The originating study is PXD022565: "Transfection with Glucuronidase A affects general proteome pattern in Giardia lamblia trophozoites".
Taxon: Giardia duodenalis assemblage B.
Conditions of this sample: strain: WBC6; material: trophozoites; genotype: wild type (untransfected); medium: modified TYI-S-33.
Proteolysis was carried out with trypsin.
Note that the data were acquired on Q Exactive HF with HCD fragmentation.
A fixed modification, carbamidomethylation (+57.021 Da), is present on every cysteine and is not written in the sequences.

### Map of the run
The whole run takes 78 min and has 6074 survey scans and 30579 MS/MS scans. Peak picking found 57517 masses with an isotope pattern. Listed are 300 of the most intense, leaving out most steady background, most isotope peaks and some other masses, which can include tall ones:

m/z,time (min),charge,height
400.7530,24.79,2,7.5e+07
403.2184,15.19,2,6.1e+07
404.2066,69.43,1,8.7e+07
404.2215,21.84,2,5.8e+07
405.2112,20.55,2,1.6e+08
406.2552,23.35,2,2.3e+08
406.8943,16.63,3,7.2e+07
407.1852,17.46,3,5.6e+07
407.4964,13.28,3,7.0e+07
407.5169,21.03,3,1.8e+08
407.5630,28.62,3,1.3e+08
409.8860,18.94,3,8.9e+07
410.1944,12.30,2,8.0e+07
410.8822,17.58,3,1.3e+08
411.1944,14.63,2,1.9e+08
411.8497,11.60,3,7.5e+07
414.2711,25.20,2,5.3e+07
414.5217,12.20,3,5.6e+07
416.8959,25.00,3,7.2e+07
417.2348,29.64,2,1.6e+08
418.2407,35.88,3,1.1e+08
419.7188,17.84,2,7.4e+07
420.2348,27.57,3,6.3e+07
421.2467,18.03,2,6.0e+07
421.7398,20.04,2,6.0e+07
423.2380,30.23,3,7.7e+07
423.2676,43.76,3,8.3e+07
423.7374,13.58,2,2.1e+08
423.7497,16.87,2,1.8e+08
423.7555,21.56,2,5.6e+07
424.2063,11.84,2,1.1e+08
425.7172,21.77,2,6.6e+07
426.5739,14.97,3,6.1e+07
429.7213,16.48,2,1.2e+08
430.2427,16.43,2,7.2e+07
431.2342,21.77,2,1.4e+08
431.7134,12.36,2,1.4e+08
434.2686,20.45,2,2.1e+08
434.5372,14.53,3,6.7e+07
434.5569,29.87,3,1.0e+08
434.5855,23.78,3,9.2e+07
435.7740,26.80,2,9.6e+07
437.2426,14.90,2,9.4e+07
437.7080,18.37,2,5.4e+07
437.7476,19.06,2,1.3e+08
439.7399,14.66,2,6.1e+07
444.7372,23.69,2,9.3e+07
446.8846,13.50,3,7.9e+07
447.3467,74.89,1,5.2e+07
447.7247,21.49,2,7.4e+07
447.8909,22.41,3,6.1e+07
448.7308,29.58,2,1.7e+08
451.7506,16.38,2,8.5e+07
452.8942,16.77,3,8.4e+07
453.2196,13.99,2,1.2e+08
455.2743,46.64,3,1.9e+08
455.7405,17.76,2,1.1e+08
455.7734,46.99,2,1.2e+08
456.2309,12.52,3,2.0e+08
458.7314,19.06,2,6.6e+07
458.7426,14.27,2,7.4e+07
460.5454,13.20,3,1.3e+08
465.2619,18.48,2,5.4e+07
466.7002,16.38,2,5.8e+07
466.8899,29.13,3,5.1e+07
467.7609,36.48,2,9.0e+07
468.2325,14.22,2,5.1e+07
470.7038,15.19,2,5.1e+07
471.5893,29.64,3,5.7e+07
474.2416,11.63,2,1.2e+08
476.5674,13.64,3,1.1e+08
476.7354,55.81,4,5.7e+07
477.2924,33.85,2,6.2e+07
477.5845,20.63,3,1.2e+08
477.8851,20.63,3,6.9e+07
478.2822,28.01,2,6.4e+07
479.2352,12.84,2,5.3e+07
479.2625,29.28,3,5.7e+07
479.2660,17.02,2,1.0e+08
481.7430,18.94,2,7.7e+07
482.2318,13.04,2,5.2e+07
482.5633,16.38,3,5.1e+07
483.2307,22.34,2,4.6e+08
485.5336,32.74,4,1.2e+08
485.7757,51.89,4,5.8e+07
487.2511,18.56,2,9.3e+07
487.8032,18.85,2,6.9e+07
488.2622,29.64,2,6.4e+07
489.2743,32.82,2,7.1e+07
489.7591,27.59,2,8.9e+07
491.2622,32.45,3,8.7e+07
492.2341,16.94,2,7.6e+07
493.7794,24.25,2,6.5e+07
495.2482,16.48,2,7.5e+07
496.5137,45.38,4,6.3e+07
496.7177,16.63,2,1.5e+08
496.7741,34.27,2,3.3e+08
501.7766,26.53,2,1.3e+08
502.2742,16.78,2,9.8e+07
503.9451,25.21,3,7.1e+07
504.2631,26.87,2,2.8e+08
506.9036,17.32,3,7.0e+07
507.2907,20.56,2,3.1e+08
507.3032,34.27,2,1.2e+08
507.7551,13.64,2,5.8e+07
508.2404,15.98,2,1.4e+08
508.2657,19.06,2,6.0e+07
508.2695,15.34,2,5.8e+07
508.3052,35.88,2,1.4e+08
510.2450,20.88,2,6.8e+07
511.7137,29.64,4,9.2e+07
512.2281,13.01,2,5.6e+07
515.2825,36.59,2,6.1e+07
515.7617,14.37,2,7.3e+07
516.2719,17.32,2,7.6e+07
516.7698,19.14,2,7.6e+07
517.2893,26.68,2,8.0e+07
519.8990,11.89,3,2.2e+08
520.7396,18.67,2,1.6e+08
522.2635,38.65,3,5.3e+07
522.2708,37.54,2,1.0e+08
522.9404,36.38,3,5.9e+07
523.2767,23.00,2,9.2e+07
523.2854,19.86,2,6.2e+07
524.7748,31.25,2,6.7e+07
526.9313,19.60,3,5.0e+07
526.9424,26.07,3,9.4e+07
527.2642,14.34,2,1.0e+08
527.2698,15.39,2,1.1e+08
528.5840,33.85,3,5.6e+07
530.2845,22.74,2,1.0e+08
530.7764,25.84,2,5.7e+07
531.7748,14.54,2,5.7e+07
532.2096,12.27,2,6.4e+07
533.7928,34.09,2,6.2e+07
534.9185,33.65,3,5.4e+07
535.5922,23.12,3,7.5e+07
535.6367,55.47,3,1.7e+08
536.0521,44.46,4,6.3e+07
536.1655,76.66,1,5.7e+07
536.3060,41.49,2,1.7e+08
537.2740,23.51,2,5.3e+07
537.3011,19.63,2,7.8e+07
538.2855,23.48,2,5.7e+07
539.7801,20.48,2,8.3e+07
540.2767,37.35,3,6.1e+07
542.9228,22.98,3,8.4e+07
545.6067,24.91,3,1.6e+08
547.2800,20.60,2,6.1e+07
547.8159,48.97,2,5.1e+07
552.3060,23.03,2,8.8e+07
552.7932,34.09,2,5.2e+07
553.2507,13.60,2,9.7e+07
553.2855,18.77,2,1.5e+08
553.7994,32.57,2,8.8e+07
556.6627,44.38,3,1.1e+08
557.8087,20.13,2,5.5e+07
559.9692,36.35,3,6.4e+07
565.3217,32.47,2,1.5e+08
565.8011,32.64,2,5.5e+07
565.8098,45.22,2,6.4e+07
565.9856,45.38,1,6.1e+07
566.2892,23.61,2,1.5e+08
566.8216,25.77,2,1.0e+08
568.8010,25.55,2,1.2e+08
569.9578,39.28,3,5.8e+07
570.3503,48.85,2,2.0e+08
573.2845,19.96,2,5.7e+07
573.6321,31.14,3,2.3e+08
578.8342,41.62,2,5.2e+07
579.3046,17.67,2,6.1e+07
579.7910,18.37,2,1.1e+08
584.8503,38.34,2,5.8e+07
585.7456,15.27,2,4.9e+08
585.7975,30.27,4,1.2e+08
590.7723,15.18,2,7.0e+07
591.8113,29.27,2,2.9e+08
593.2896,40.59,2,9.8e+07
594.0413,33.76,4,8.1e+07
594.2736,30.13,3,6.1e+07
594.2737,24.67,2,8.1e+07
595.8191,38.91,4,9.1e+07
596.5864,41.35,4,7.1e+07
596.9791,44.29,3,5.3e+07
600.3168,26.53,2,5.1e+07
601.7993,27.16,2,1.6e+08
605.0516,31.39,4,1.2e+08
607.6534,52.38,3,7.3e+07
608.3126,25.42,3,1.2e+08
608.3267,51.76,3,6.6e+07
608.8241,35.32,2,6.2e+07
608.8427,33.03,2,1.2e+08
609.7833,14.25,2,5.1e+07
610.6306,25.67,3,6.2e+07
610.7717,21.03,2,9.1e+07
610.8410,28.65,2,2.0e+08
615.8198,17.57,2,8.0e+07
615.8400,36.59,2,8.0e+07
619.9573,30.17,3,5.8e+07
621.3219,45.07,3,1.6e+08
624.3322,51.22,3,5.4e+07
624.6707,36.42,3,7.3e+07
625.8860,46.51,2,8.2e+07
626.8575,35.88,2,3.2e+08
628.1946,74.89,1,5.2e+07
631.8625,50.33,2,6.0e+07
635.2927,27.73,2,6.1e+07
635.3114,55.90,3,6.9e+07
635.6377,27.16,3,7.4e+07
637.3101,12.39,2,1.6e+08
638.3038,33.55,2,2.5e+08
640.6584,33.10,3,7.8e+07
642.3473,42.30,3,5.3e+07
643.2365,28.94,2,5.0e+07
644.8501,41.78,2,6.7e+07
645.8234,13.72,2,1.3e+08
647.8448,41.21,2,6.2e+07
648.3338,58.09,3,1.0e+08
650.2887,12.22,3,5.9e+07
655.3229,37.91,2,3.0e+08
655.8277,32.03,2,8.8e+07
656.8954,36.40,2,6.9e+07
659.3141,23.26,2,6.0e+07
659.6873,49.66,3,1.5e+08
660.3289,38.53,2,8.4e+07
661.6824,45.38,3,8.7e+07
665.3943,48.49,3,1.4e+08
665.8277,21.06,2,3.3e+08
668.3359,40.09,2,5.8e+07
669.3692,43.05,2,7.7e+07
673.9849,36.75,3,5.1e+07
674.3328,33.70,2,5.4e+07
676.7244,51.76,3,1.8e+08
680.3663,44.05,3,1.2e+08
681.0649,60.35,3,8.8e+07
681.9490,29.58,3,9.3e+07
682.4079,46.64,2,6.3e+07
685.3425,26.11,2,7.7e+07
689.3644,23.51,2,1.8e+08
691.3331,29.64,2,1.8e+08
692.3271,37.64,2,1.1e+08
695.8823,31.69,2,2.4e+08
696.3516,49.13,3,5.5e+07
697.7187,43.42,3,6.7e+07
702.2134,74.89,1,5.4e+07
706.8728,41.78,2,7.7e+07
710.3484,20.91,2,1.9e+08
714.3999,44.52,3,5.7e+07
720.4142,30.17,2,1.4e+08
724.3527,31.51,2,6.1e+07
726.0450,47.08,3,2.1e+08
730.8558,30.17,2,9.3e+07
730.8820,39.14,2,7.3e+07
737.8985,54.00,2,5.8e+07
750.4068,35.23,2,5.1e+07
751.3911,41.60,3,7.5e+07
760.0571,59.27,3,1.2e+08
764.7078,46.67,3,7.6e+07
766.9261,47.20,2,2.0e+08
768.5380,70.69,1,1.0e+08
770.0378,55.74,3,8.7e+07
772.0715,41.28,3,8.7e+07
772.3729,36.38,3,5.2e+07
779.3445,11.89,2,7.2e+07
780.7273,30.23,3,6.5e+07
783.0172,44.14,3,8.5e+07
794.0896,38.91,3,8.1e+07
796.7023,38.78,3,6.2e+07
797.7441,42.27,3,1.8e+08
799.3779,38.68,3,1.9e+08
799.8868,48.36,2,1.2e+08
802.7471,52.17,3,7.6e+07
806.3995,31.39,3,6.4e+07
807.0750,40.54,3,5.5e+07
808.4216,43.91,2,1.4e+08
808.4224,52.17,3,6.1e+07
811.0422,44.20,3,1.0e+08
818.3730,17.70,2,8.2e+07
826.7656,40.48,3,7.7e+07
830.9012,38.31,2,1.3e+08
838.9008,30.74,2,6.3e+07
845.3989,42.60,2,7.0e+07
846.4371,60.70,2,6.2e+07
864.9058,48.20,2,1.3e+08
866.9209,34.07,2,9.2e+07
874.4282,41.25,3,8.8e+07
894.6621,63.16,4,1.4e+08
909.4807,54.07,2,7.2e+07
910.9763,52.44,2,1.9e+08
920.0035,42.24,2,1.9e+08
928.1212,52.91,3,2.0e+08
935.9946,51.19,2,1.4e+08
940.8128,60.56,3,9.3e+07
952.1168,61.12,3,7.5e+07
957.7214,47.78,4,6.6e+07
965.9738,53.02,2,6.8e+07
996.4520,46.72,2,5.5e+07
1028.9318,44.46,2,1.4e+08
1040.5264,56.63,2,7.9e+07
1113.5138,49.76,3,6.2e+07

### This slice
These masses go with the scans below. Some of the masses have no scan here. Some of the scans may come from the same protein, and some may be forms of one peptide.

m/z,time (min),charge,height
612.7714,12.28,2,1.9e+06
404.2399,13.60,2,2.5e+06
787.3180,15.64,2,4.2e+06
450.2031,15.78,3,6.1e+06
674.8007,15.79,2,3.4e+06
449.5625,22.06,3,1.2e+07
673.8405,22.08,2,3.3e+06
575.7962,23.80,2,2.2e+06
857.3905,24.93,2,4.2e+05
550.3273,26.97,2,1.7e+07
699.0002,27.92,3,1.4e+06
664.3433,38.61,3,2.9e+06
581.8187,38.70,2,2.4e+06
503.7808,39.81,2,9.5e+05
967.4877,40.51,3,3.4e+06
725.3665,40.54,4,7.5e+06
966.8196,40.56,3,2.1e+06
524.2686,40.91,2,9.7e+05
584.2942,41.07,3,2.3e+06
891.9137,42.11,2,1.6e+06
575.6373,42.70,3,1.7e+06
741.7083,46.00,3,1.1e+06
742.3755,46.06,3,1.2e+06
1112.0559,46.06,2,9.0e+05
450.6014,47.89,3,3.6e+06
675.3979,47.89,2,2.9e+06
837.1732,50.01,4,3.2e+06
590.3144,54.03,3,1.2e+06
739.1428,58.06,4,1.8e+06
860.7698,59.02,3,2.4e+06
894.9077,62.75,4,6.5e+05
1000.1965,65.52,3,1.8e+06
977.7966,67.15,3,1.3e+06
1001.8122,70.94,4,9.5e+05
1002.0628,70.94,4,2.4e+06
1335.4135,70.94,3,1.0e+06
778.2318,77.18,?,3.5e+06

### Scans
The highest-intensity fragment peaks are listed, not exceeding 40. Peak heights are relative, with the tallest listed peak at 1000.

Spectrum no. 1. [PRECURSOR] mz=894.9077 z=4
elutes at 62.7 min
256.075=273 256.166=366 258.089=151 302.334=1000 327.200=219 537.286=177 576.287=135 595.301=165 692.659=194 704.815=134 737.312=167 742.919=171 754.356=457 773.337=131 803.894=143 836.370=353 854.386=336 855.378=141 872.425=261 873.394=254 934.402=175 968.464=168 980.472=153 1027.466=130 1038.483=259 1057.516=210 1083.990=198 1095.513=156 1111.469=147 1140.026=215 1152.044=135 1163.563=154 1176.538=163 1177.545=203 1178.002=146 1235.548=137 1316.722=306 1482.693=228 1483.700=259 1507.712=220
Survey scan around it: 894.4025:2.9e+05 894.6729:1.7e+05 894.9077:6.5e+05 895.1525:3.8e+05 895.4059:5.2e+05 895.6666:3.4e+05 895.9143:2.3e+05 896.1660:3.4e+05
Candidate sequences: unassigned

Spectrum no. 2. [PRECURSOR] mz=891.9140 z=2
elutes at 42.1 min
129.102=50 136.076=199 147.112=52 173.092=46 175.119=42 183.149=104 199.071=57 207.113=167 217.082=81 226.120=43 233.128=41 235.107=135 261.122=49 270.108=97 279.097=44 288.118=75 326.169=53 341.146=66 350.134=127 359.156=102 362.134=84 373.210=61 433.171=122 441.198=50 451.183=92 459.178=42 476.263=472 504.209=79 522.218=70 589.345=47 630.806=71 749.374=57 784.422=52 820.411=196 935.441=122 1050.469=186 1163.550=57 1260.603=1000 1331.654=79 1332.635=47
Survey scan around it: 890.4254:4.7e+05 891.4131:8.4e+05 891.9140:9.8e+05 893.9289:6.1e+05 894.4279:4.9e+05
Candidate sequences:
1. AYDTAPIDDACIPFGR selected as M+1, 0.99
Fragment ions:
imm(Y) 136.08
int(TA) 173.09
y_1 175.12
int(DT-H2O) 199.07
a_2 207.11
int(DT) 217.08
b_2 235.11
int(DTA-H2O) 270.11
int(YD) 279.10
int(DTA) 288.12
int(PID) 326.17
b_3 350.13
b_4-H2O 433.17
int(PIDD) 441.20
b_4 451.18
y_4 476.26
b_5-H2O 504.21
b_5 522.22
y_5 589.35
y_11++ 630.81
y_6 749.37
y_7 820.41
y_8 935.44
y_9 1050.47
y_10 1163.55
y_11 1260.60
y_12 1331.65

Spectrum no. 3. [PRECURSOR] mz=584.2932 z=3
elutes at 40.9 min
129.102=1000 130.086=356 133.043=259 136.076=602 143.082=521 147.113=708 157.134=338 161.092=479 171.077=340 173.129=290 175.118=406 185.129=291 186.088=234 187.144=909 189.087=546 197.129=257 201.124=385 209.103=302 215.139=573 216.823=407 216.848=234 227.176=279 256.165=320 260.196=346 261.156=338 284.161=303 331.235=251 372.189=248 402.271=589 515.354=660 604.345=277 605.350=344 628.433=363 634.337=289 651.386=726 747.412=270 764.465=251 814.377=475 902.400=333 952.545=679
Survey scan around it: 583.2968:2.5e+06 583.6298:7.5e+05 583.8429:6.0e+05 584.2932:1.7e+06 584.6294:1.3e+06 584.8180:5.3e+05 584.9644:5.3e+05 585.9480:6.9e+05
Candidate sequences:
1. INDKFDDDCLIAAIK, 0.90
Source protein: Protein 21.1 (QR46_0905, A0A132NZG9)
Fragment ions:
y_1-H2O 129.10
y_1-NH3 130.09
imm(C(cam)) 133.04
y_1 147.11
y_2 260.20
y_3 331.24
y_4 402.27
y_5 515.35
y_6 628.43

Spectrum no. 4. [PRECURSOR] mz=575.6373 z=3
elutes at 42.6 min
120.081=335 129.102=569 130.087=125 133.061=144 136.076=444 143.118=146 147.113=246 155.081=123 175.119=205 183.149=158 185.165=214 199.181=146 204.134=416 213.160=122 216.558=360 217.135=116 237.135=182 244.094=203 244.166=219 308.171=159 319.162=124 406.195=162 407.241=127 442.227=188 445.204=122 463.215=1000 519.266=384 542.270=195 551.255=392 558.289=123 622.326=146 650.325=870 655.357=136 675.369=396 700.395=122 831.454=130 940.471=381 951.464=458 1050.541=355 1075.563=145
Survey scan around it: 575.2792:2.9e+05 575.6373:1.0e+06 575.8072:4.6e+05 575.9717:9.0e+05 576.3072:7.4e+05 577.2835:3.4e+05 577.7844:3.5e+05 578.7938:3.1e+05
Candidate sequences:
1. DQAVHVPFGVVLGSDGK, 0.99
Fragment ions:
imm(F) 120.08
y_1-H2O 129.10
y_1-NH3 130.09
y_1 147.11
int(VL-CO) 185.17
y_2 204.13
int(VL) 213.16
int(VH) 237.14
b_2 244.09
int(AVH) 308.17
y_3 319.16
y_4 406.20
int(AVHV) 407.24
y_5-H2O 445.20
y_5 463.22
b_5 551.26
y_6-H2O 558.29
a_6 622.33
b_6 650.33
y_7 675.37
y_9 831.45
b_9 951.46
b_10 1050.54
y_11 1075.56

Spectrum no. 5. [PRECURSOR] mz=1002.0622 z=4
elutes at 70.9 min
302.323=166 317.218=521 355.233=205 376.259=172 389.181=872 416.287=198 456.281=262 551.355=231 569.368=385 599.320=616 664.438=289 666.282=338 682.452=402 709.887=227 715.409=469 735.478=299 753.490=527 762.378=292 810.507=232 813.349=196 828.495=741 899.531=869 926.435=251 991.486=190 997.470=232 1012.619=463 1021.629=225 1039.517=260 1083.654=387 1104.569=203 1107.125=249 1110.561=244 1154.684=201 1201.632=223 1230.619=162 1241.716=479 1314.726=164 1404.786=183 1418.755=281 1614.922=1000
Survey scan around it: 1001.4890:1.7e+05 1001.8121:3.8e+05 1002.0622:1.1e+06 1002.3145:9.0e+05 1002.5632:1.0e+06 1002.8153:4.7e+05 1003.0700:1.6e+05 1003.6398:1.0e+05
Candidate sequences:
1. TILQLLAGPNPGDGAFLLPIPQYPLYSAAIALNNAVAVK selected as M+1, 0.90
Fragment ions:
y_3 317.22
int(ILQ) 355.23
int(PQY) 389.18
y_4 416.29
b_4 456.28
b_5-H2O 551.36
b_5 569.37
int(PIPQY) 599.32
b_6-H2O 664.44
b_6 682.45
y_7 715.41
b_7-H2O 735.48
b_7 753.49
int(PQYPLY) 762.38
b_8 810.51
y_8 828.50
y_9 899.53
y_10 1012.62
y_11 1083.65
y_21++ 1107.13
y_12 1154.68
y_13 1241.72
y_14 1404.79
b_15 1418.76
y_16 1614.92

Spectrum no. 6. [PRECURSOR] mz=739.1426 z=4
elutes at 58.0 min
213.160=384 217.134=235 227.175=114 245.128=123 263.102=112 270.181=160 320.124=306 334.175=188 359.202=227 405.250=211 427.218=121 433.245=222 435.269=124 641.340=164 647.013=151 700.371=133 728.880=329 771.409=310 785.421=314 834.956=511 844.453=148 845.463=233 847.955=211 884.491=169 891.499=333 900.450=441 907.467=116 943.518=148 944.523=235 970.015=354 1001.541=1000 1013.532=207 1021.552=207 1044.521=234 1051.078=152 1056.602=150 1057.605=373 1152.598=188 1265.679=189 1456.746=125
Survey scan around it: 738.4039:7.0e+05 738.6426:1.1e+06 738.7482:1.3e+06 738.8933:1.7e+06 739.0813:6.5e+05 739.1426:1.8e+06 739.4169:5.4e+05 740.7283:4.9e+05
Candidate sequences:
1. VDM(ox)KPVTEVPFTNTIIMHLANNIPSR, 0.90
Source protein: Protein 21.1 (QR46_0905, A0A132NZG9)
Fragment ions:
y_2-NH3 245.13
y_3 359.20
int(PVTE) 427.22
y_17+++ 647.01
y_6 700.37
y_7 771.41
y_15++ 847.96
y_8 884.49
y_17++ 970.02
y_9 1021.55
y_10 1152.60
y_11 1265.68
Likely co-fragmented peptide: DFGVLVEDAGIALR, 2+, precursor 737.90. Ions: b_2 263.10, b_3 320.12, y_8 844.45, y_9 943.52, y_10 1056.60

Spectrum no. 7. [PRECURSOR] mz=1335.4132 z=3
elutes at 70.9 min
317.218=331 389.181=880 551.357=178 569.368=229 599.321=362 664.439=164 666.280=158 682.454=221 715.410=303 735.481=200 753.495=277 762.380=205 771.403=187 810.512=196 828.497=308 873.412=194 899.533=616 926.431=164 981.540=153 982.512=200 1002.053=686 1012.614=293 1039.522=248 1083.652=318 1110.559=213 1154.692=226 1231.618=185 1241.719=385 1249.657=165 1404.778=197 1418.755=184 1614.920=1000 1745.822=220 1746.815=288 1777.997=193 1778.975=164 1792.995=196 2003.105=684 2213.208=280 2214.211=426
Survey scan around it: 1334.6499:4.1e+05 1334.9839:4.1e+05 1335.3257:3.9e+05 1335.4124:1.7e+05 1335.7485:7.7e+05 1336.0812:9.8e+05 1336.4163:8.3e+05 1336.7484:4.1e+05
Candidate sequences:
1. TILQLLAGPNPGDGAFLLPIPQYPLYSAAIALNNAVAVK, 0.90
Fragment ions:
y_3 317.22
int(PQY) 389.18
b_5-H2O 551.36
b_5 569.37
int(PIPQY) 599.32
b_6-H2O 664.44
b_6 682.45
y_7 715.41
b_7-H2O 735.48
b_7 753.50
int(PQYPLY) 762.38
b_8 810.51
y_8 828.50
y_9 899.53
y_19++ 1002.05
y_10 1012.61
y_11 1083.65
y_12 1154.69
y_13 1241.72
y_14 1404.78
b_15 1418.76
y_16 1614.92
y_17 1778.00
y_19 2003.11
y_21 2213.21
y_21 isotope 2214.21

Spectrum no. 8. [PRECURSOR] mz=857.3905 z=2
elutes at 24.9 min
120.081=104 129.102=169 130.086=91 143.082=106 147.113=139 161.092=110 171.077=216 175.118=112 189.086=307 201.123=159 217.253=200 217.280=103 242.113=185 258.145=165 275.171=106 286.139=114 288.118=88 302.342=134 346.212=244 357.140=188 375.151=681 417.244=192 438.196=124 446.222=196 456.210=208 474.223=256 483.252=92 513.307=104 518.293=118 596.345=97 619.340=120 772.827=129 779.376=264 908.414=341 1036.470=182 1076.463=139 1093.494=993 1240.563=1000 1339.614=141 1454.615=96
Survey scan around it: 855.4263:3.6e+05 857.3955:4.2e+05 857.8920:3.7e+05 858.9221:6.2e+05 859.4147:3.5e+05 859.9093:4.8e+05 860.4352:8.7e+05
Candidate sequences:
1. STADVFGQECTTAAQK, 0.99
Fragment ions:
imm(F) 120.08
y_1-H2O 129.10
y_1-NH3 130.09
int(AA) 143.08
y_1 147.11
a_2 161.09
b_2-H2O 171.08
b_2 189.09
b_3-H2O 242.11
y_2-NH3 258.15
y_2 275.17
int(ADV) 286.14
int(TAD) 288.12
y_3 346.21
b_4-H2O 357.14
b_4 375.15
y_4 417.24
a_5 446.22
b_5-H2O 456.21
b_5 474.22
y_5 518.29
y_6 619.34
y_7 779.38
y_8 908.41
y_9 1036.47
y_10-NH3 1076.46
y_10 1093.49
y_11 1240.56

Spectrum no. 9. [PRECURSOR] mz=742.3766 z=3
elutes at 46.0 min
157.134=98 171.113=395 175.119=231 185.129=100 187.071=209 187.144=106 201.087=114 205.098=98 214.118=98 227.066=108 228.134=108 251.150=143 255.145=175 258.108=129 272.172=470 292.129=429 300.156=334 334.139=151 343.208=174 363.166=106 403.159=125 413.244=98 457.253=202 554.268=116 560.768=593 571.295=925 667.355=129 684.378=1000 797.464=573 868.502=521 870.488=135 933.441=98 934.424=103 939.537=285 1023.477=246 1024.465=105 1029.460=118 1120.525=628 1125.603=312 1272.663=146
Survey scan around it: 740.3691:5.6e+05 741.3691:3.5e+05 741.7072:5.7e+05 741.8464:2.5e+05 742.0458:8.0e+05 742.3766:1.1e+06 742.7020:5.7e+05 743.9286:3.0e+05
Candidate sequences:
1. VAELSSNSYFGEAALLNNAPR selected as M+2, 0.98
Fragment ions:
int(AL-CO) 157.13
b_2 171.11
y_1 175.12
int(AL) 185.13
int(GE) 187.07
int(AE) 201.09
int(FG) 205.10
int(LN) 228.13
y_2-NH3 255.15
int(GEA) 258.11
y_2 272.17
b_3 300.16
int(FGE) 334.14
y_3 343.21
b_4 413.24
y_4 457.25
y_5-NH3 554.27
y_5 571.30
y_6-NH3 667.36
y_6 684.38
y_7 797.46
y_8 868.50
b_9-NH3 934.42
y_9 939.54
y_11 1125.60
y_12 1272.66

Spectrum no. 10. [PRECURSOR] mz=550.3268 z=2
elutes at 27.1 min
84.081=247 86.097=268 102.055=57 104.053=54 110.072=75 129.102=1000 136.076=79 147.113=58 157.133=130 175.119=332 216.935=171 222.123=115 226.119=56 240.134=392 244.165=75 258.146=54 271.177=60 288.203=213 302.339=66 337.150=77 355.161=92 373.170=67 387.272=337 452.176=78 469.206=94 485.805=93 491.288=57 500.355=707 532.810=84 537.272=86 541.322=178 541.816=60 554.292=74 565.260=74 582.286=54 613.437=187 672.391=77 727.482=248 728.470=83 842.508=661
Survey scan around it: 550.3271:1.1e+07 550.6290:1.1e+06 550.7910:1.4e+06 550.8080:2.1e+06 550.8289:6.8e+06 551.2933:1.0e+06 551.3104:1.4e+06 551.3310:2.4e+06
Candidate sequences:
1. EKDNILVIR, 0.99
Fragment ions:
imm(K-NH3) 84.08
imm(L/I) 86.10
a_1 102.06
y_1 175.12
b_2-H2O 240.13
b_2 258.15
y_2-NH3 271.18
y_2 288.20
b_3-H2O 355.16
b_3 373.17
y_3 387.27
b_4-H2O 469.21
y_8++ 485.81
y_4 500.36
prec-H2O++ 541.32
prec-NH3++ 541.82
b_5-H2O 582.29
y_5 613.44
y_6 727.48
y_7 842.51

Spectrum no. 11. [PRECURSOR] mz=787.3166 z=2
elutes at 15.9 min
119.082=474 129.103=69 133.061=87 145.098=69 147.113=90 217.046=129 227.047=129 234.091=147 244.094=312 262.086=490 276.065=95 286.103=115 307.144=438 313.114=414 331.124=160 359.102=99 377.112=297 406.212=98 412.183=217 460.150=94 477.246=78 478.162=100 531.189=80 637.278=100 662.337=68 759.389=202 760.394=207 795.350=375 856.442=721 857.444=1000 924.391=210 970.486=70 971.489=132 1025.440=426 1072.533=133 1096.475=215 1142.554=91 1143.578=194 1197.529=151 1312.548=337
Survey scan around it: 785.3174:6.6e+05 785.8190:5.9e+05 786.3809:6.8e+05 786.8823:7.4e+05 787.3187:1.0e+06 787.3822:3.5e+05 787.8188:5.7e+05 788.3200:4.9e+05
Candidate sequences:
1. TCDTATEGTCAVCK, 0.99
Fragment ions:
y_1-H2O 129.10
y_1 147.11
a_2 234.09
b_2 262.09
int(CD) 276.07
y_2 307.14
b_3-H2O 359.10
b_3 377.11
y_3 406.21
b_4-H2O 460.15
y_4 477.25
b_4 478.16
b_5-H2O 531.19
y_5 637.28
y_7 795.35
y_8 924.39
y_9 1025.44
y_10 1096.48
y_11 1197.53
y_12 1312.55
Likely co-fragmented peptide: DQSVATNPPPSETTK, 2+, precursor 786.38. Ions: b_2 244.09, b_3 331.12, y_6 662.34, y_7 759.39, y_8 856.44, y_9 970.49

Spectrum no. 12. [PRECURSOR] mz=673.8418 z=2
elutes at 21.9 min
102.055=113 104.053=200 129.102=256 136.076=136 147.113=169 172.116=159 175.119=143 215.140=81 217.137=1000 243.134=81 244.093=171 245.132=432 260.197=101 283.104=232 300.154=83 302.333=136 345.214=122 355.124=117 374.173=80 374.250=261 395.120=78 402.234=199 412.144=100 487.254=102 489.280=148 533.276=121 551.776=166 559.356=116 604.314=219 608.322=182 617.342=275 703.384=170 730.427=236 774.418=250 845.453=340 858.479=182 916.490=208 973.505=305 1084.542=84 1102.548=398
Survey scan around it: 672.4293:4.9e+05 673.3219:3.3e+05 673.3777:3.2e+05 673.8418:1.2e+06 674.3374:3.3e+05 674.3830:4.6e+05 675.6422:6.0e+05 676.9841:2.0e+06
Candidate sequences:
1. MLEDQLQDARK, 0.99
Fragment ions:
imm(E) 102.06
imm(M) 104.05
y_1-H2O 129.10
y_1 147.11
int(LE-CO) 215.14
a_2 217.14
int(LE) 243.13
int(DQ) 244.09
b_2 245.13
b_3 374.17
y_3 374.25
y_8++ 487.25
y_4 489.28
y_9++ 551.78
y_10++ 608.32
y_5 617.34
y_6 730.43
y_7 858.48
y_8 973.51
y_9-H2O 1084.54
y_9 1102.55
Likely co-fragmented peptide: EGNEAAAVAMGPTK, 2+, precursor 673.32. Ions: y_3 345.21, y_4 402.23, y_5 533.28, y_6 604.31, y_7 703.38, y_8 774.42, y_9 845.45, y_10 916.49

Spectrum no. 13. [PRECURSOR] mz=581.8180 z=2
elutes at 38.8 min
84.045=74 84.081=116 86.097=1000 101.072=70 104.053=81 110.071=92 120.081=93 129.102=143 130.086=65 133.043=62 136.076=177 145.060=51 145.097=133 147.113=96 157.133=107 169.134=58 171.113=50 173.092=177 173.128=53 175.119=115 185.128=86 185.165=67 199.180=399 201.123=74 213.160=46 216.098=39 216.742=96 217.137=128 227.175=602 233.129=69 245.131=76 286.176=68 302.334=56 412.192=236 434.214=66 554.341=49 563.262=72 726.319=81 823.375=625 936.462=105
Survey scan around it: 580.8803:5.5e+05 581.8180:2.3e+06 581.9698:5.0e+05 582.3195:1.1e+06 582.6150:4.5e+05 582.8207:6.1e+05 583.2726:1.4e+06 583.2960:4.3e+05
Candidate sequences:
1. ILIPYEAGMR, 0.99
Source protein: Protein 21.1 (QR46_0905, A0A132NZG9)
Fragment ions:
imm(E-H2O) 84.05
imm(L/I) 86.10
imm(M) 104.05
imm(Y) 136.08
y_1 175.12
a_2 199.18
b_2 227.18
y_7++ 412.19
y_4 434.21
y_5 563.26
y_6 726.32
y_7 823.38
y_8 936.46

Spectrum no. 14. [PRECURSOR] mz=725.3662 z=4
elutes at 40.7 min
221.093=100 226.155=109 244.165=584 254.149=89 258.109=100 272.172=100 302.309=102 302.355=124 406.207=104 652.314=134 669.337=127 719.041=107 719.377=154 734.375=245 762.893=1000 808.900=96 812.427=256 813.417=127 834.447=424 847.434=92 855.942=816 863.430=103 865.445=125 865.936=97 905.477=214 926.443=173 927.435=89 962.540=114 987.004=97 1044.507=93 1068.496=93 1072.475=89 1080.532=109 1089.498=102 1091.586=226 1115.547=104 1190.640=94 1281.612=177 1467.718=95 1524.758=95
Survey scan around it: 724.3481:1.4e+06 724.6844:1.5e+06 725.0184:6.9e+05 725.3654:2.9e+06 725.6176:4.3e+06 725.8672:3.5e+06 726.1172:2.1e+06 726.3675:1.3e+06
Candidate sequences:
1. GMNGPVIAADYVSVGGGYVEKPEHNLPK, 0.90
Fragment ions:
int(GY) 221.09
y_2-H2O 226.16
y_2 244.17
int(GPV) 254.15
int(AAD) 258.11
b_7-NH3 652.31
b_7 669.34
y_6-H2O 719.38
y_13++ 734.38
y_14++ 762.89
y_15++ 812.43
y_7 834.45
y_16-NH3++ 847.43
y_16++ 855.94
y_17++ 905.48
b_10 926.44
y_8 962.54
y_18++ 987.00
y_19++ 1044.51
b_11-NH3 1072.48
b_11 1089.50
y_9 1091.59
y_21++ 1115.55
y_10 1190.64
y_14 1524.76

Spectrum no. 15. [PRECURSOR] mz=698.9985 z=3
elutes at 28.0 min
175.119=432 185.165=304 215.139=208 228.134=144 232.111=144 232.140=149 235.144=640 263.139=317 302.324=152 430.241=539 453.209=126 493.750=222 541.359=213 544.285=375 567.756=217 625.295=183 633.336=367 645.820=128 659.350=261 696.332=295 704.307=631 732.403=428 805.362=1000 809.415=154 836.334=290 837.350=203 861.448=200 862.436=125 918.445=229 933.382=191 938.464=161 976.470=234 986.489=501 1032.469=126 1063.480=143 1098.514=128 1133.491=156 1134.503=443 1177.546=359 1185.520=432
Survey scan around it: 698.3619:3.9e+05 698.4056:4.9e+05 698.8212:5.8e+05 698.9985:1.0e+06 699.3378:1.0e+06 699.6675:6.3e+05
Candidate sequences:
1. IREYAVEDSNLTCNPTGR, 0.99
Fragment ions:
y_1 175.12
int(LT) 215.14
int(NL) 228.13
y_2 232.14
y_4 430.24
y_5 544.29
b_5 633.34
b_11++ 645.82
b_12++ 696.33
y_6 704.31
b_6 732.40
y_7 805.36
b_7 861.45
y_8 918.45
b_8 976.47
b_10 1177.55

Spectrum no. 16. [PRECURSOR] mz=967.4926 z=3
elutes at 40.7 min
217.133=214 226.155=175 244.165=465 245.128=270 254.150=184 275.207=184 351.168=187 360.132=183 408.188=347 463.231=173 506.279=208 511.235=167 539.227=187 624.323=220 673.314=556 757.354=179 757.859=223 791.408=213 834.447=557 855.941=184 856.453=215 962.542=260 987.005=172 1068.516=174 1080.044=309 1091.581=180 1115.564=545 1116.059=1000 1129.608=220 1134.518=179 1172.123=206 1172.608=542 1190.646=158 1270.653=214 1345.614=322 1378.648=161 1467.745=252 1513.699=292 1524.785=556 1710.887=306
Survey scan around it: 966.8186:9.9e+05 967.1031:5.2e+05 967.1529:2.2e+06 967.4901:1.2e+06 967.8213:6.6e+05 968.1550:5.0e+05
Candidate sequences:
1. GMNGPVIAADYVSVGGGYVEKPEHNLPK selected as M+2, 0.90
Fragment ions:
y_2-H2O 226.16
y_2 244.17
int(GPV) 254.15
b_4 360.13
b_6-NH3 539.23
y_7 834.45
y_16++ 855.94
y_8 962.54
y_18++ 987.01
y_20++ 1080.04
y_9 1091.58
y_21++ 1115.56
y_21++ isotope 1116.06
y_22++ 1172.12
y_10 1190.65
y_13 1467.75
y_14 1524.79
y_16 1710.89

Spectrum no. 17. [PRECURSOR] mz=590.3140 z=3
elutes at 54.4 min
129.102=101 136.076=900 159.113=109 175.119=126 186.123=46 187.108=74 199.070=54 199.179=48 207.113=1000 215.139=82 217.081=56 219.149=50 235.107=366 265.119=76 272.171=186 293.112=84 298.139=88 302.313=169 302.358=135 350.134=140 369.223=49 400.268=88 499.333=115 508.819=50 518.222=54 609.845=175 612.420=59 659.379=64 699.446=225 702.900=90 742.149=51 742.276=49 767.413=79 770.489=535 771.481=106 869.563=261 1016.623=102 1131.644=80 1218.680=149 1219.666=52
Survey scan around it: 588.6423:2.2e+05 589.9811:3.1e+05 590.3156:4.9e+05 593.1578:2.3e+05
Candidate sequences:
1. AYESVSDFVASLVKPR selected as M+1, 0.99
Fragment ions:
imm(Y) 136.08
int(SV-CO) 159.11
y_1 175.12
int(SV) 187.11
int(ES-H2O) 199.07
a_2 207.11
int(ES) 217.08
b_2 235.11
int(YE-CO) 265.12
y_2 272.17
int(YE) 293.11
int(SDF) 350.13
y_3 400.27
y_4 499.33
y_9++ 508.82
y_11++ 609.85
y_5 612.42
y_12++ 659.38
y_6 699.45
y_13++ 702.90
y_14++ 767.41
y_7 770.49
y_8 869.56
y_9 1016.62
y_10 1131.64
y_11 1218.68

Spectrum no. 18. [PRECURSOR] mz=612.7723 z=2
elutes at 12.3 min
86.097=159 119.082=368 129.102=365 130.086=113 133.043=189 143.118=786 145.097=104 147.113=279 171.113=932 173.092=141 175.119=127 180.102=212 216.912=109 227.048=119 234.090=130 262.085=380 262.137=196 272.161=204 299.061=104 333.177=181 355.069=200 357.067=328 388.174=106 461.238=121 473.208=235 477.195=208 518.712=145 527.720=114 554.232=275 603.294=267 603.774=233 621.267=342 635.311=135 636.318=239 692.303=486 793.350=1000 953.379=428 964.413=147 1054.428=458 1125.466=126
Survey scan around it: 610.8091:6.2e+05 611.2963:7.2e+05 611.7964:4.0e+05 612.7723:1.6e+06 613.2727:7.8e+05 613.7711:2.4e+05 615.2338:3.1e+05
Candidate sequences:
1. VATCTACQADK, 0.99
Fragment ions:
y_1-H2O 129.10
y_1-NH3 130.09
imm(C(cam)) 133.04
a_2 143.12
int(AT-CO) 145.10
y_1 147.11
b_2 171.11
int(AT) 173.09
int(TC-CO) 234.09
int(TC) 262.09
y_2 262.14
b_3 272.16
y_3 333.18
y_7-H2O++ 388.17
y_4 461.24
y_8++ 477.20
y_9-H2O++ 518.71
y_9++ 527.72
y_10-H2O++ 554.23
y_5 621.27
y_6 692.30
y_7 793.35
y_8 953.38
y_9 1054.43
y_10 1125.47

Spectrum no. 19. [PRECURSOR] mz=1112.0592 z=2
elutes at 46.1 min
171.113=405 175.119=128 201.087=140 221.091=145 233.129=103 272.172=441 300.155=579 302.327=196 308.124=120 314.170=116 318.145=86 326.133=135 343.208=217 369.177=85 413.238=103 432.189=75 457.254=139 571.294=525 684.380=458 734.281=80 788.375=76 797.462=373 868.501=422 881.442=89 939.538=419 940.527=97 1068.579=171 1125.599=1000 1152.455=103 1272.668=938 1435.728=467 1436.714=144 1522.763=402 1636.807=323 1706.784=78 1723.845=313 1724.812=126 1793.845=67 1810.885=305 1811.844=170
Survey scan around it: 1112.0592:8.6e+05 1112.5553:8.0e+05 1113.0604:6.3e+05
Candidate sequences:
1. VAELSSNSYFGEAALLNNAPR, 0.99
Fragment ions:
b_2 171.11
y_1 175.12
int(AE) 201.09
y_2 272.17
b_3 300.16
int(AEL) 314.17
y_3 343.21
b_4 413.24
y_4 457.25
y_5 571.29
y_6 684.38
b_8 788.38
y_7 797.46
y_8 868.50
y_9 939.54
y_10 1068.58
y_11 1125.60
y_12 1272.67
y_13 1435.73
y_14 1522.76
y_15 1636.81
y_16 1723.85
y_17-NH3 1793.85
y_17 1810.89

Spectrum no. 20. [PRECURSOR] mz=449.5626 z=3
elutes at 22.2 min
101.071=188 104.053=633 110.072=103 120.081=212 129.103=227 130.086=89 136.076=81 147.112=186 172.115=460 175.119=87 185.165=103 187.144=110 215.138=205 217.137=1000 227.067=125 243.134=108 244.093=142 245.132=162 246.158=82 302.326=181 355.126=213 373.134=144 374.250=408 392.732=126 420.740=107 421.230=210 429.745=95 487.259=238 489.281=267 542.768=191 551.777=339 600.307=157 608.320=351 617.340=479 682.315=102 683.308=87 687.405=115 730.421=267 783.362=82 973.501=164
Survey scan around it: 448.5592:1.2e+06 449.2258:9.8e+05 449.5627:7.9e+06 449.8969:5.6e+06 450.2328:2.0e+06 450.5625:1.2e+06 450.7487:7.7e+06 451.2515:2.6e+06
Same neutral mass as scan 12, in a different charge state and at about the same time. Recurring here: scan 12's y_3, y_4, y_5, y_6, y_8, y_8++, y_9++ and y_10++.
Candidate sequences:
1. MLEDQLQDARK, 0.99
Fragment ions:
imm(Q) 101.07
imm(M) 104.05
y_1-H2O 129.10
y_1-NH3 130.09
y_1 147.11
int(LE-CO) 215.14
a_2 217.14
int(LE) 243.13
int(DQ) 244.09
b_2 245.13
int(EDQ-H2O) 355.13
int(EDQ) 373.13
y_3 374.25
y_7-H2O++ 420.74
y_7-NH3++ 421.23
y_7++ 429.75
y_8++ 487.26
y_4 489.28
y_9-H2O++ 542.77
y_9++ 551.78
y_5-NH3 600.31
y_10++ 608.32
y_5 617.34
y_6 730.42
y_8 973.50

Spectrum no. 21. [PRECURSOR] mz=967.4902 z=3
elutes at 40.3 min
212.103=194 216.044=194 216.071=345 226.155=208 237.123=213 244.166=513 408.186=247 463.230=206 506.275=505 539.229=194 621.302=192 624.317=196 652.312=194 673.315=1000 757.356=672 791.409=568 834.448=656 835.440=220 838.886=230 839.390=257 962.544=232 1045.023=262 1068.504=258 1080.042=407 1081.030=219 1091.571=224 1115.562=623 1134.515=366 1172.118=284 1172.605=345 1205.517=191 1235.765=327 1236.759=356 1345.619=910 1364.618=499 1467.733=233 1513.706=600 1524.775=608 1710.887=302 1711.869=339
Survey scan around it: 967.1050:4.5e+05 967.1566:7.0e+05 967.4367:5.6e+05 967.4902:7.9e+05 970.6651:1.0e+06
Candidate sequences:
1. GMNGPVIAADYVSVGGGYVEKPEHNLPK selected as M+2, 0.75
2. GMN(deam)GPVIAADYVSVGGGYVEKPEHNLPK selected as M+1, 0.10
Fragment ions under the best match:
y_2-H2O 226.16
y_2 244.17
b_6-NH3 539.23
b_7-NH3 652.31
y_7 834.45
y_8 962.54
y_20++ 1080.04
y_21++ 1115.56
y_14 1524.78
y_16 1710.89

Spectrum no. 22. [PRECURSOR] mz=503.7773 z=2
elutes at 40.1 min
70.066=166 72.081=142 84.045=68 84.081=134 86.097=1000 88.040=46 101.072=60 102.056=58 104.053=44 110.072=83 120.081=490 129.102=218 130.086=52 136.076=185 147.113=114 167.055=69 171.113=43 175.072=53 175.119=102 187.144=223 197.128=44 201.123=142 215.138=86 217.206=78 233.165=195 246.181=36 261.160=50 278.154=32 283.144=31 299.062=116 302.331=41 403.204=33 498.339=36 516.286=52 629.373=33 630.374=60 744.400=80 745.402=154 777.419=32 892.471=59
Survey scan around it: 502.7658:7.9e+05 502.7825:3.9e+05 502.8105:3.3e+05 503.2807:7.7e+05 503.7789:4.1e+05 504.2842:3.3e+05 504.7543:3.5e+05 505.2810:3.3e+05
Candidate sequences:
1. ELFELEVK, 0.90
Source protein: Protein 21.1 (QR46_0905, A0A132NZG9)
Fragment ions:
imm(V) 72.08
imm(E-H2O) 84.05
imm(K-NH3) 84.08
imm(L/I) 86.10
a_1 102.06
imm(F) 120.08
y_1-H2O 129.10
y_1-NH3 130.09
y_1 147.11
a_2 215.14
int(LF-CO) 233.17
y_2 246.18
int(LF) 261.16

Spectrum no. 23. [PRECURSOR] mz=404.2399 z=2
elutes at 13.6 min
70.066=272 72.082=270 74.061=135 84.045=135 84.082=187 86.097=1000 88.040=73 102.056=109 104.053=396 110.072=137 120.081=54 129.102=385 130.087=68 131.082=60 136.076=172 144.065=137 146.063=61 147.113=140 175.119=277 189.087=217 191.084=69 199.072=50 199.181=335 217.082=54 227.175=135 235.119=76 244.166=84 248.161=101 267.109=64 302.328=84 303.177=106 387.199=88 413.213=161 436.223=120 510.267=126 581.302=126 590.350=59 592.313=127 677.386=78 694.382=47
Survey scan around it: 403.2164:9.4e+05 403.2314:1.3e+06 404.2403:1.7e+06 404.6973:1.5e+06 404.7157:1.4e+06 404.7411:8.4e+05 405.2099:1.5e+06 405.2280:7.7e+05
Candidate sequences:
1. LLAPHEK, 0.99
Source protein: Protein 21.1 (QR46_0905, A0A132NZG9)
Fragment ions:
imm(P) 70.07
imm(E-H2O) 84.05
imm(K-NH3) 84.08
imm(L/I) 86.10
imm(E) 102.06
imm(H) 110.07
y_1-H2O 129.10
y_1-NH3 130.09
y_1 147.11
a_2 199.18
b_2 227.18
y_3 413.21
y_4 510.27
y_5 581.30
y_6 694.38

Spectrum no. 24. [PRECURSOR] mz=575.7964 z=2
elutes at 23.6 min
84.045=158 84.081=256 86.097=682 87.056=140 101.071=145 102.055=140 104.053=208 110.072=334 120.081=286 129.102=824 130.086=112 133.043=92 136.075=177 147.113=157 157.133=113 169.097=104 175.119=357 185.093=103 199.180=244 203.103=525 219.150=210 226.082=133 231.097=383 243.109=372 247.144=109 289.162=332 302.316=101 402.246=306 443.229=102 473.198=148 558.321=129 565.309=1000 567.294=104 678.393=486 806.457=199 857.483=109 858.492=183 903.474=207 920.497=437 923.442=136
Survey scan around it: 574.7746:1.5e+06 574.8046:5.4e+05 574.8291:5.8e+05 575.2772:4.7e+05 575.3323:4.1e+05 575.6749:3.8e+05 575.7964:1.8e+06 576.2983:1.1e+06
Candidate sequences:
1. TENQIYLGGR, 0.99
Source protein: Variant-specific surface protein (QR46_3179, A0A132NRV6)
Fragment ions:
imm(E-H2O) 84.05
imm(L/I) 86.10
imm(N) 87.06
imm(Q) 101.07
imm(E) 102.06
imm(Y) 136.08
y_1 175.12
a_2 203.10
b_2 231.10
int(NQ) 243.11
y_3 289.16
y_4 402.25
b_4 473.20
y_5 565.31
y_6 678.39
y_7 806.46
y_8-NH3 903.47
y_8 920.50

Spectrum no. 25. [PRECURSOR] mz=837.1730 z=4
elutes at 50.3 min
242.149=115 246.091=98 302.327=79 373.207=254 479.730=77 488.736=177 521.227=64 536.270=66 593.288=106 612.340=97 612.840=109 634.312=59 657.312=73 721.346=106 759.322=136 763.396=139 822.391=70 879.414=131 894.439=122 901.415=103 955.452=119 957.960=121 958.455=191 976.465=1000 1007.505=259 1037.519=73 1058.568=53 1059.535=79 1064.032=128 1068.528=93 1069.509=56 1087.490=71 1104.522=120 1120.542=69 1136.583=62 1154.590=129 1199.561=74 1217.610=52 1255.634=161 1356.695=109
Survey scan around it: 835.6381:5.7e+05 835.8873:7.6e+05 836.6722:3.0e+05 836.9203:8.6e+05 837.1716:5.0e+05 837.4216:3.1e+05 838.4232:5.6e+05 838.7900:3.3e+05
Candidate sequences:
1. KNAADGSDPVLMESEKELVIIQPGTSICWR selected as M+2, 0.99
Fragment ions:
int(IQ) 242.15
y_8-H2O++ 479.73
y_8++ 488.74
y_3 521.23
y_4 634.31
y_5 721.35
b_8 759.32
y_6 822.39
y_7 879.41
b_17++ 901.42
b_10 955.45
b_18++ 957.96
y_8-H2O 958.46
y_8 976.47
b_20++ 1064.03
b_11 1068.53
y_9-NH3 1087.49
y_9 1104.52
b_12 1199.56
y_10 1217.61

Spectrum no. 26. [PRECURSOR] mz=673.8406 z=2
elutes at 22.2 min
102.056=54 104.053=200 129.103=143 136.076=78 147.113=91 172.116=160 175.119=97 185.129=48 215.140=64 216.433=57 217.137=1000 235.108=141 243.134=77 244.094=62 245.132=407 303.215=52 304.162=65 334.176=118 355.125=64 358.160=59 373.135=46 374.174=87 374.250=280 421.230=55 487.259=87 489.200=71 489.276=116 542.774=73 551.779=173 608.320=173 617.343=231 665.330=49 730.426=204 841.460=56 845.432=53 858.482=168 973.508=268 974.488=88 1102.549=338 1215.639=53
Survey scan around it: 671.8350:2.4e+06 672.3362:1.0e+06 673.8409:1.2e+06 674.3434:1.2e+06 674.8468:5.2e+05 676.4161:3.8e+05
Same neutral mass as scan 20, in a different charge state and at about the same time. Shared peaks include scan 20's y_3, y_4, y_5, y_6, y_8, y_8++, y_9++ and y_10++.
Candidate sequences:
1. MLEDQLQDARK, 0.99
Fragment ions:
imm(E) 102.06
imm(M) 104.05
y_1-H2O 129.10
y_1 147.11
int(LE-CO) 215.14
a_2 217.14
int(LE) 243.13
int(DQ) 244.09
b_2 245.13
y_2 303.22
int(EDQ-H2O) 355.13
int(LED) 358.16
int(EDQ) 373.14
b_3 374.17
y_3 374.25
y_7-NH3++ 421.23
y_8++ 487.26
b_4 489.20
y_4 489.28
y_9-H2O++ 542.77
y_9++ 551.78
y_10++ 608.32
y_5 617.34
prec-NH3++ 665.33
y_6 730.43
y_7-NH3 841.46
y_7 858.48
y_8 973.51
y_9 1102.55
y_10 1215.64

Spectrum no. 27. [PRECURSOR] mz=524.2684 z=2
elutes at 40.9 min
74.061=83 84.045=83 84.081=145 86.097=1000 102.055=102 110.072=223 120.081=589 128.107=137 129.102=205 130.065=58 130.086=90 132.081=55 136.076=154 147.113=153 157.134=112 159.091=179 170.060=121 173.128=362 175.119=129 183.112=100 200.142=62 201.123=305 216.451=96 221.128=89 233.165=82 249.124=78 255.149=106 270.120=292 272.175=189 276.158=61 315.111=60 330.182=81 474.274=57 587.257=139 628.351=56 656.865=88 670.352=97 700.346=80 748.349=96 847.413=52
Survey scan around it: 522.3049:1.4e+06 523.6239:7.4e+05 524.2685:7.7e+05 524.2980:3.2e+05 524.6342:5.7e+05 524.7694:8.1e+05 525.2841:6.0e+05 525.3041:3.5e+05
Candidate sequences:
1. VTFLSMVHGG, 0.90
Fragment ions:
imm(T) 74.06
imm(L/I) 86.10
imm(H) 110.07
imm(F) 120.08
a_2 173.13
b_2-H2O 183.11
b_2 201.12
int(TF-CO) 221.13
int(TF) 249.12
y_3 270.12
b_3-H2O 330.18
y_6 587.26
y_7 700.35
y_8 847.41

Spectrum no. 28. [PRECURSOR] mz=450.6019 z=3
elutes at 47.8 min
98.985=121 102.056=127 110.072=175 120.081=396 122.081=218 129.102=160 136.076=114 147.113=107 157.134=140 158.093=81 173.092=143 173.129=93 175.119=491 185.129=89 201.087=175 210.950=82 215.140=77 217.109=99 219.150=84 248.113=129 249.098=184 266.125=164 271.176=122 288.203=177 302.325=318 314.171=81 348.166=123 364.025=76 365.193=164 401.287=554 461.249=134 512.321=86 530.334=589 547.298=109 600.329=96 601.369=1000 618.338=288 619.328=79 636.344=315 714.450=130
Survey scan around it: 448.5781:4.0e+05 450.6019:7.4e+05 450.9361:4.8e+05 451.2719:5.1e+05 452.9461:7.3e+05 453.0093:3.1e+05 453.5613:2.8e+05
Candidate sequences:
1. QHVISALAELLR, 0.99
Fragment ions:
imm(E) 102.06
imm(H) 110.07
int(AL-CO) 157.13
y_1-NH3 158.09
int(AE-CO) 173.09
y_1 175.12
int(AL) 185.13
int(AE) 201.09
b_2-H2O 248.11
b_2-NH3 249.10
b_2 266.13
y_2-NH3 271.18
y_2 288.20
int(LAE) 314.17
b_3-NH3 348.17
b_3 365.19
y_3 401.29
b_4-NH3 461.25
y_4-H2O 512.32
y_4 530.33
b_5-H2O 547.30
y_5 601.37
b_6-H2O 618.34
b_6-NH3 619.33
b_6 636.34
y_6 714.45

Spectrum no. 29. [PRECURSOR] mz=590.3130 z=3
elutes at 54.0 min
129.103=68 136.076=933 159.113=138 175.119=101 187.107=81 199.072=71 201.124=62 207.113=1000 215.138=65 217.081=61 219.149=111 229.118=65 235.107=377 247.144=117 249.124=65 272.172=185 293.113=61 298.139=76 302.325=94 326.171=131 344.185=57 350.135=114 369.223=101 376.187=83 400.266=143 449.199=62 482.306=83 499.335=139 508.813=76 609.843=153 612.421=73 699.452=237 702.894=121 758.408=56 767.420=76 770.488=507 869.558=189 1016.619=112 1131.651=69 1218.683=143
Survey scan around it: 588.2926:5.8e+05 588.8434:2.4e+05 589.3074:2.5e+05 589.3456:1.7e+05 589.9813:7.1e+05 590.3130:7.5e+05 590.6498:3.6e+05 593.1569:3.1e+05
Candidate sequences:
1. AYESVSDFVASLVKPR selected as M+1, 0.99
Fragment ions:
imm(Y) 136.08
int(SV-CO) 159.11
y_1 175.12
int(SV) 187.11
int(ES-H2O) 199.07
int(SL) 201.12
a_2 207.11
int(ES) 217.08
int(FV-CO) 219.15
b_2 235.11
int(FV) 247.14
y_2 272.17
int(YE) 293.11
int(SDF) 350.14
y_3 400.27
y_4-NH3 482.31
y_4 499.34
y_9++ 508.81
y_11++ 609.84
y_5 612.42
y_6 699.45
y_13++ 702.89
y_14-H2O++ 758.41
y_14++ 767.42
y_7 770.49
y_8 869.56
y_9 1016.62
y_10 1131.65
y_11 1218.68

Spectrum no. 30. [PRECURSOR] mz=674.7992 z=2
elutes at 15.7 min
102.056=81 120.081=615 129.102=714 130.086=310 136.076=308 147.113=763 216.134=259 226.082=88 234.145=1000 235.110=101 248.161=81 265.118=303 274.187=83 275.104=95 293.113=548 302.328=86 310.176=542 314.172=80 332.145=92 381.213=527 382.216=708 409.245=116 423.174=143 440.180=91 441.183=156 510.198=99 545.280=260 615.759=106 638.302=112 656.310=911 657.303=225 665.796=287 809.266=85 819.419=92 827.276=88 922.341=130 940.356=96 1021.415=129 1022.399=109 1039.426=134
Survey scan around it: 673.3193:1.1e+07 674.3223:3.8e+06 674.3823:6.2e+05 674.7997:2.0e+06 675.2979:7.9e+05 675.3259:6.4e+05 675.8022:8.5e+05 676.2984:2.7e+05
Candidate sequences:
1. ENNGDHCIVYK, 0.99
Fragment ions:
a_1 102.06
y_1-H2O 129.10
y_1-NH3 130.09
imm(Y) 136.08
y_1 147.11
b_2-H2O 226.08
y_2 310.18
y_3 409.25
prec-H2O++ 665.80
b_7-H2O 809.27
y_6 819.42
b_7 827.28
b_8-H2O 922.34
b_8 940.36
b_9-H2O 1021.42
b_9-NH3 1022.40
b_9 1039.43

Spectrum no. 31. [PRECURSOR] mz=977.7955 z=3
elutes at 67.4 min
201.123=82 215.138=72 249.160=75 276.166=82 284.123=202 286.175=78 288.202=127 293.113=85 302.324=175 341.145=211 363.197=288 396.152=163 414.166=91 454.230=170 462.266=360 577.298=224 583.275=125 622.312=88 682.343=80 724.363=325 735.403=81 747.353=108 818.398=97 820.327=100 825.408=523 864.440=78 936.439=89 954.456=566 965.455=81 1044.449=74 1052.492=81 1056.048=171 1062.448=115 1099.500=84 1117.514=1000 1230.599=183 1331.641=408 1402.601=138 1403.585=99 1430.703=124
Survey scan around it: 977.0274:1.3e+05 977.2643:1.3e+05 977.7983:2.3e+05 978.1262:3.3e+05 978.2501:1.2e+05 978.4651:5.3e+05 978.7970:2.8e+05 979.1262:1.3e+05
Candidate sequences:
1. YSYYGWELGPADVVTLYETFDVSTR, 0.99
Fragment ions:
int(VT) 201.12
int(TL) 215.14
y_2 276.17
int(PAD) 284.12
int(YE) 293.11
int(GPAD) 341.15
y_3 363.20
b_3-H2O 396.15
b_3 414.17
y_4 462.27
y_5 577.30
y_6 724.36
b_6 820.33
y_7 825.41
y_8-H2O 936.44
y_8 954.46
b_8-H2O 1044.45
b_8 1062.45
y_9-H2O 1099.50
y_9 1117.51
y_10 1230.60
y_11 1331.64
b_12 1402.60
y_12 1430.70

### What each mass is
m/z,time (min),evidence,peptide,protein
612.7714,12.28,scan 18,VATCTACQADK,-
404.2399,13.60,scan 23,LLAPHEK,Protein 21.1 (A0A132NZG9)
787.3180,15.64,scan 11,TCDTATEGTCAVCK,-
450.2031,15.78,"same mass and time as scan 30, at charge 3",ENNGDHCIVYK,-
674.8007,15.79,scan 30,ENNGDHCIVYK,-
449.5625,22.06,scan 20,MLEDQLQDARK,-
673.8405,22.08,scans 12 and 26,MLEDQLQDARK,-
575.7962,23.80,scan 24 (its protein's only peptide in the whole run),TENQIYLGGR,Variant-specific surface protein (A0A132NRV6) (rests on one peptide)
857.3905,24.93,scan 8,STADVFGQECTTAAQK,-
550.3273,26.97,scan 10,EKDNILVIR,-
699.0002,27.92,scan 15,IREYAVEDSNLTCNPTGR,-
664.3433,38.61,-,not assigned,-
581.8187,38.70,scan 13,ILIPYEAGMR,Protein 21.1 (A0A132NZG9)
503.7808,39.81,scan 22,ELFELEVK,Protein 21.1 (A0A132NZG9)
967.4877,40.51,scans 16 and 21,GMNGPVIAADYVSVGGGYVEKPEHNLPK selected as M+2,-
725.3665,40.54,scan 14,GMNGPVIAADYVSVGGGYVEKPEHNLPK,-
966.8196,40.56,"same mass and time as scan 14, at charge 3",GMNGPVIAADYVSVGGGYVEKPEHNLPK,-
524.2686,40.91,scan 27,VTFLSMVHGG,-
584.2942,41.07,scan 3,INDKFDDDCLIAAIK,Protein 21.1 (A0A132NZG9)
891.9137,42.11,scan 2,AYDTAPIDDACIPFGR selected as M+1,-
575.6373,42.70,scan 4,DQAVHVPFGVVLGSDGK,-
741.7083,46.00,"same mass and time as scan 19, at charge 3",VAELSSNSYFGEAALLNNAPR,-
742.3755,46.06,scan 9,VAELSSNSYFGEAALLNNAPR selected as M+2,-
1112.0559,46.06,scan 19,VAELSSNSYFGEAALLNNAPR,-
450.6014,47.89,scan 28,QHVISALAELLR,-
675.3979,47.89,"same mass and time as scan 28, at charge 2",QHVISALAELLR,-
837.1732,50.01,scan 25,KNAADGSDPVLMESEKELVIIQPGTSICWR selected as M+2,-
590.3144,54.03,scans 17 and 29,AYESVSDFVASLVKPR selected as M+1,-
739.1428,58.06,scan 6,VDM(ox)KPVTEVPFTNTIIMHLANNIPSR,Protein 21.1 (A0A132NZG9)
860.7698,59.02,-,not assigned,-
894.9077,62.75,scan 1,not assigned,-
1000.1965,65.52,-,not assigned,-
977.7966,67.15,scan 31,YSYYGWELGPADVVTLYETFDVSTR,-
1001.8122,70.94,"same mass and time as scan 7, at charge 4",TILQLLAGPNPGDGAFLLPIPQYPLYSAAIALNNAVAVK,-
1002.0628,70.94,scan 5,TILQLLAGPNPGDGAFLLPIPQYPLYSAAIALNNAVAVK selected as M+1,-
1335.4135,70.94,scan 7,TILQLLAGPNPGDGAFLLPIPQYPLYSAAIALNNAVAVK,-
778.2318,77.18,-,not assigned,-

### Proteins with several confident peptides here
- Scans 3, 6, 13, 22 and 23: 5 peptides of Protein 21.1 (QR46_0905, A0A132NZG9). These scans cover residues 1326-1335, 1366-1380, 1435-1460, 1517-1523 and 1717-1724 of its 1853 residues.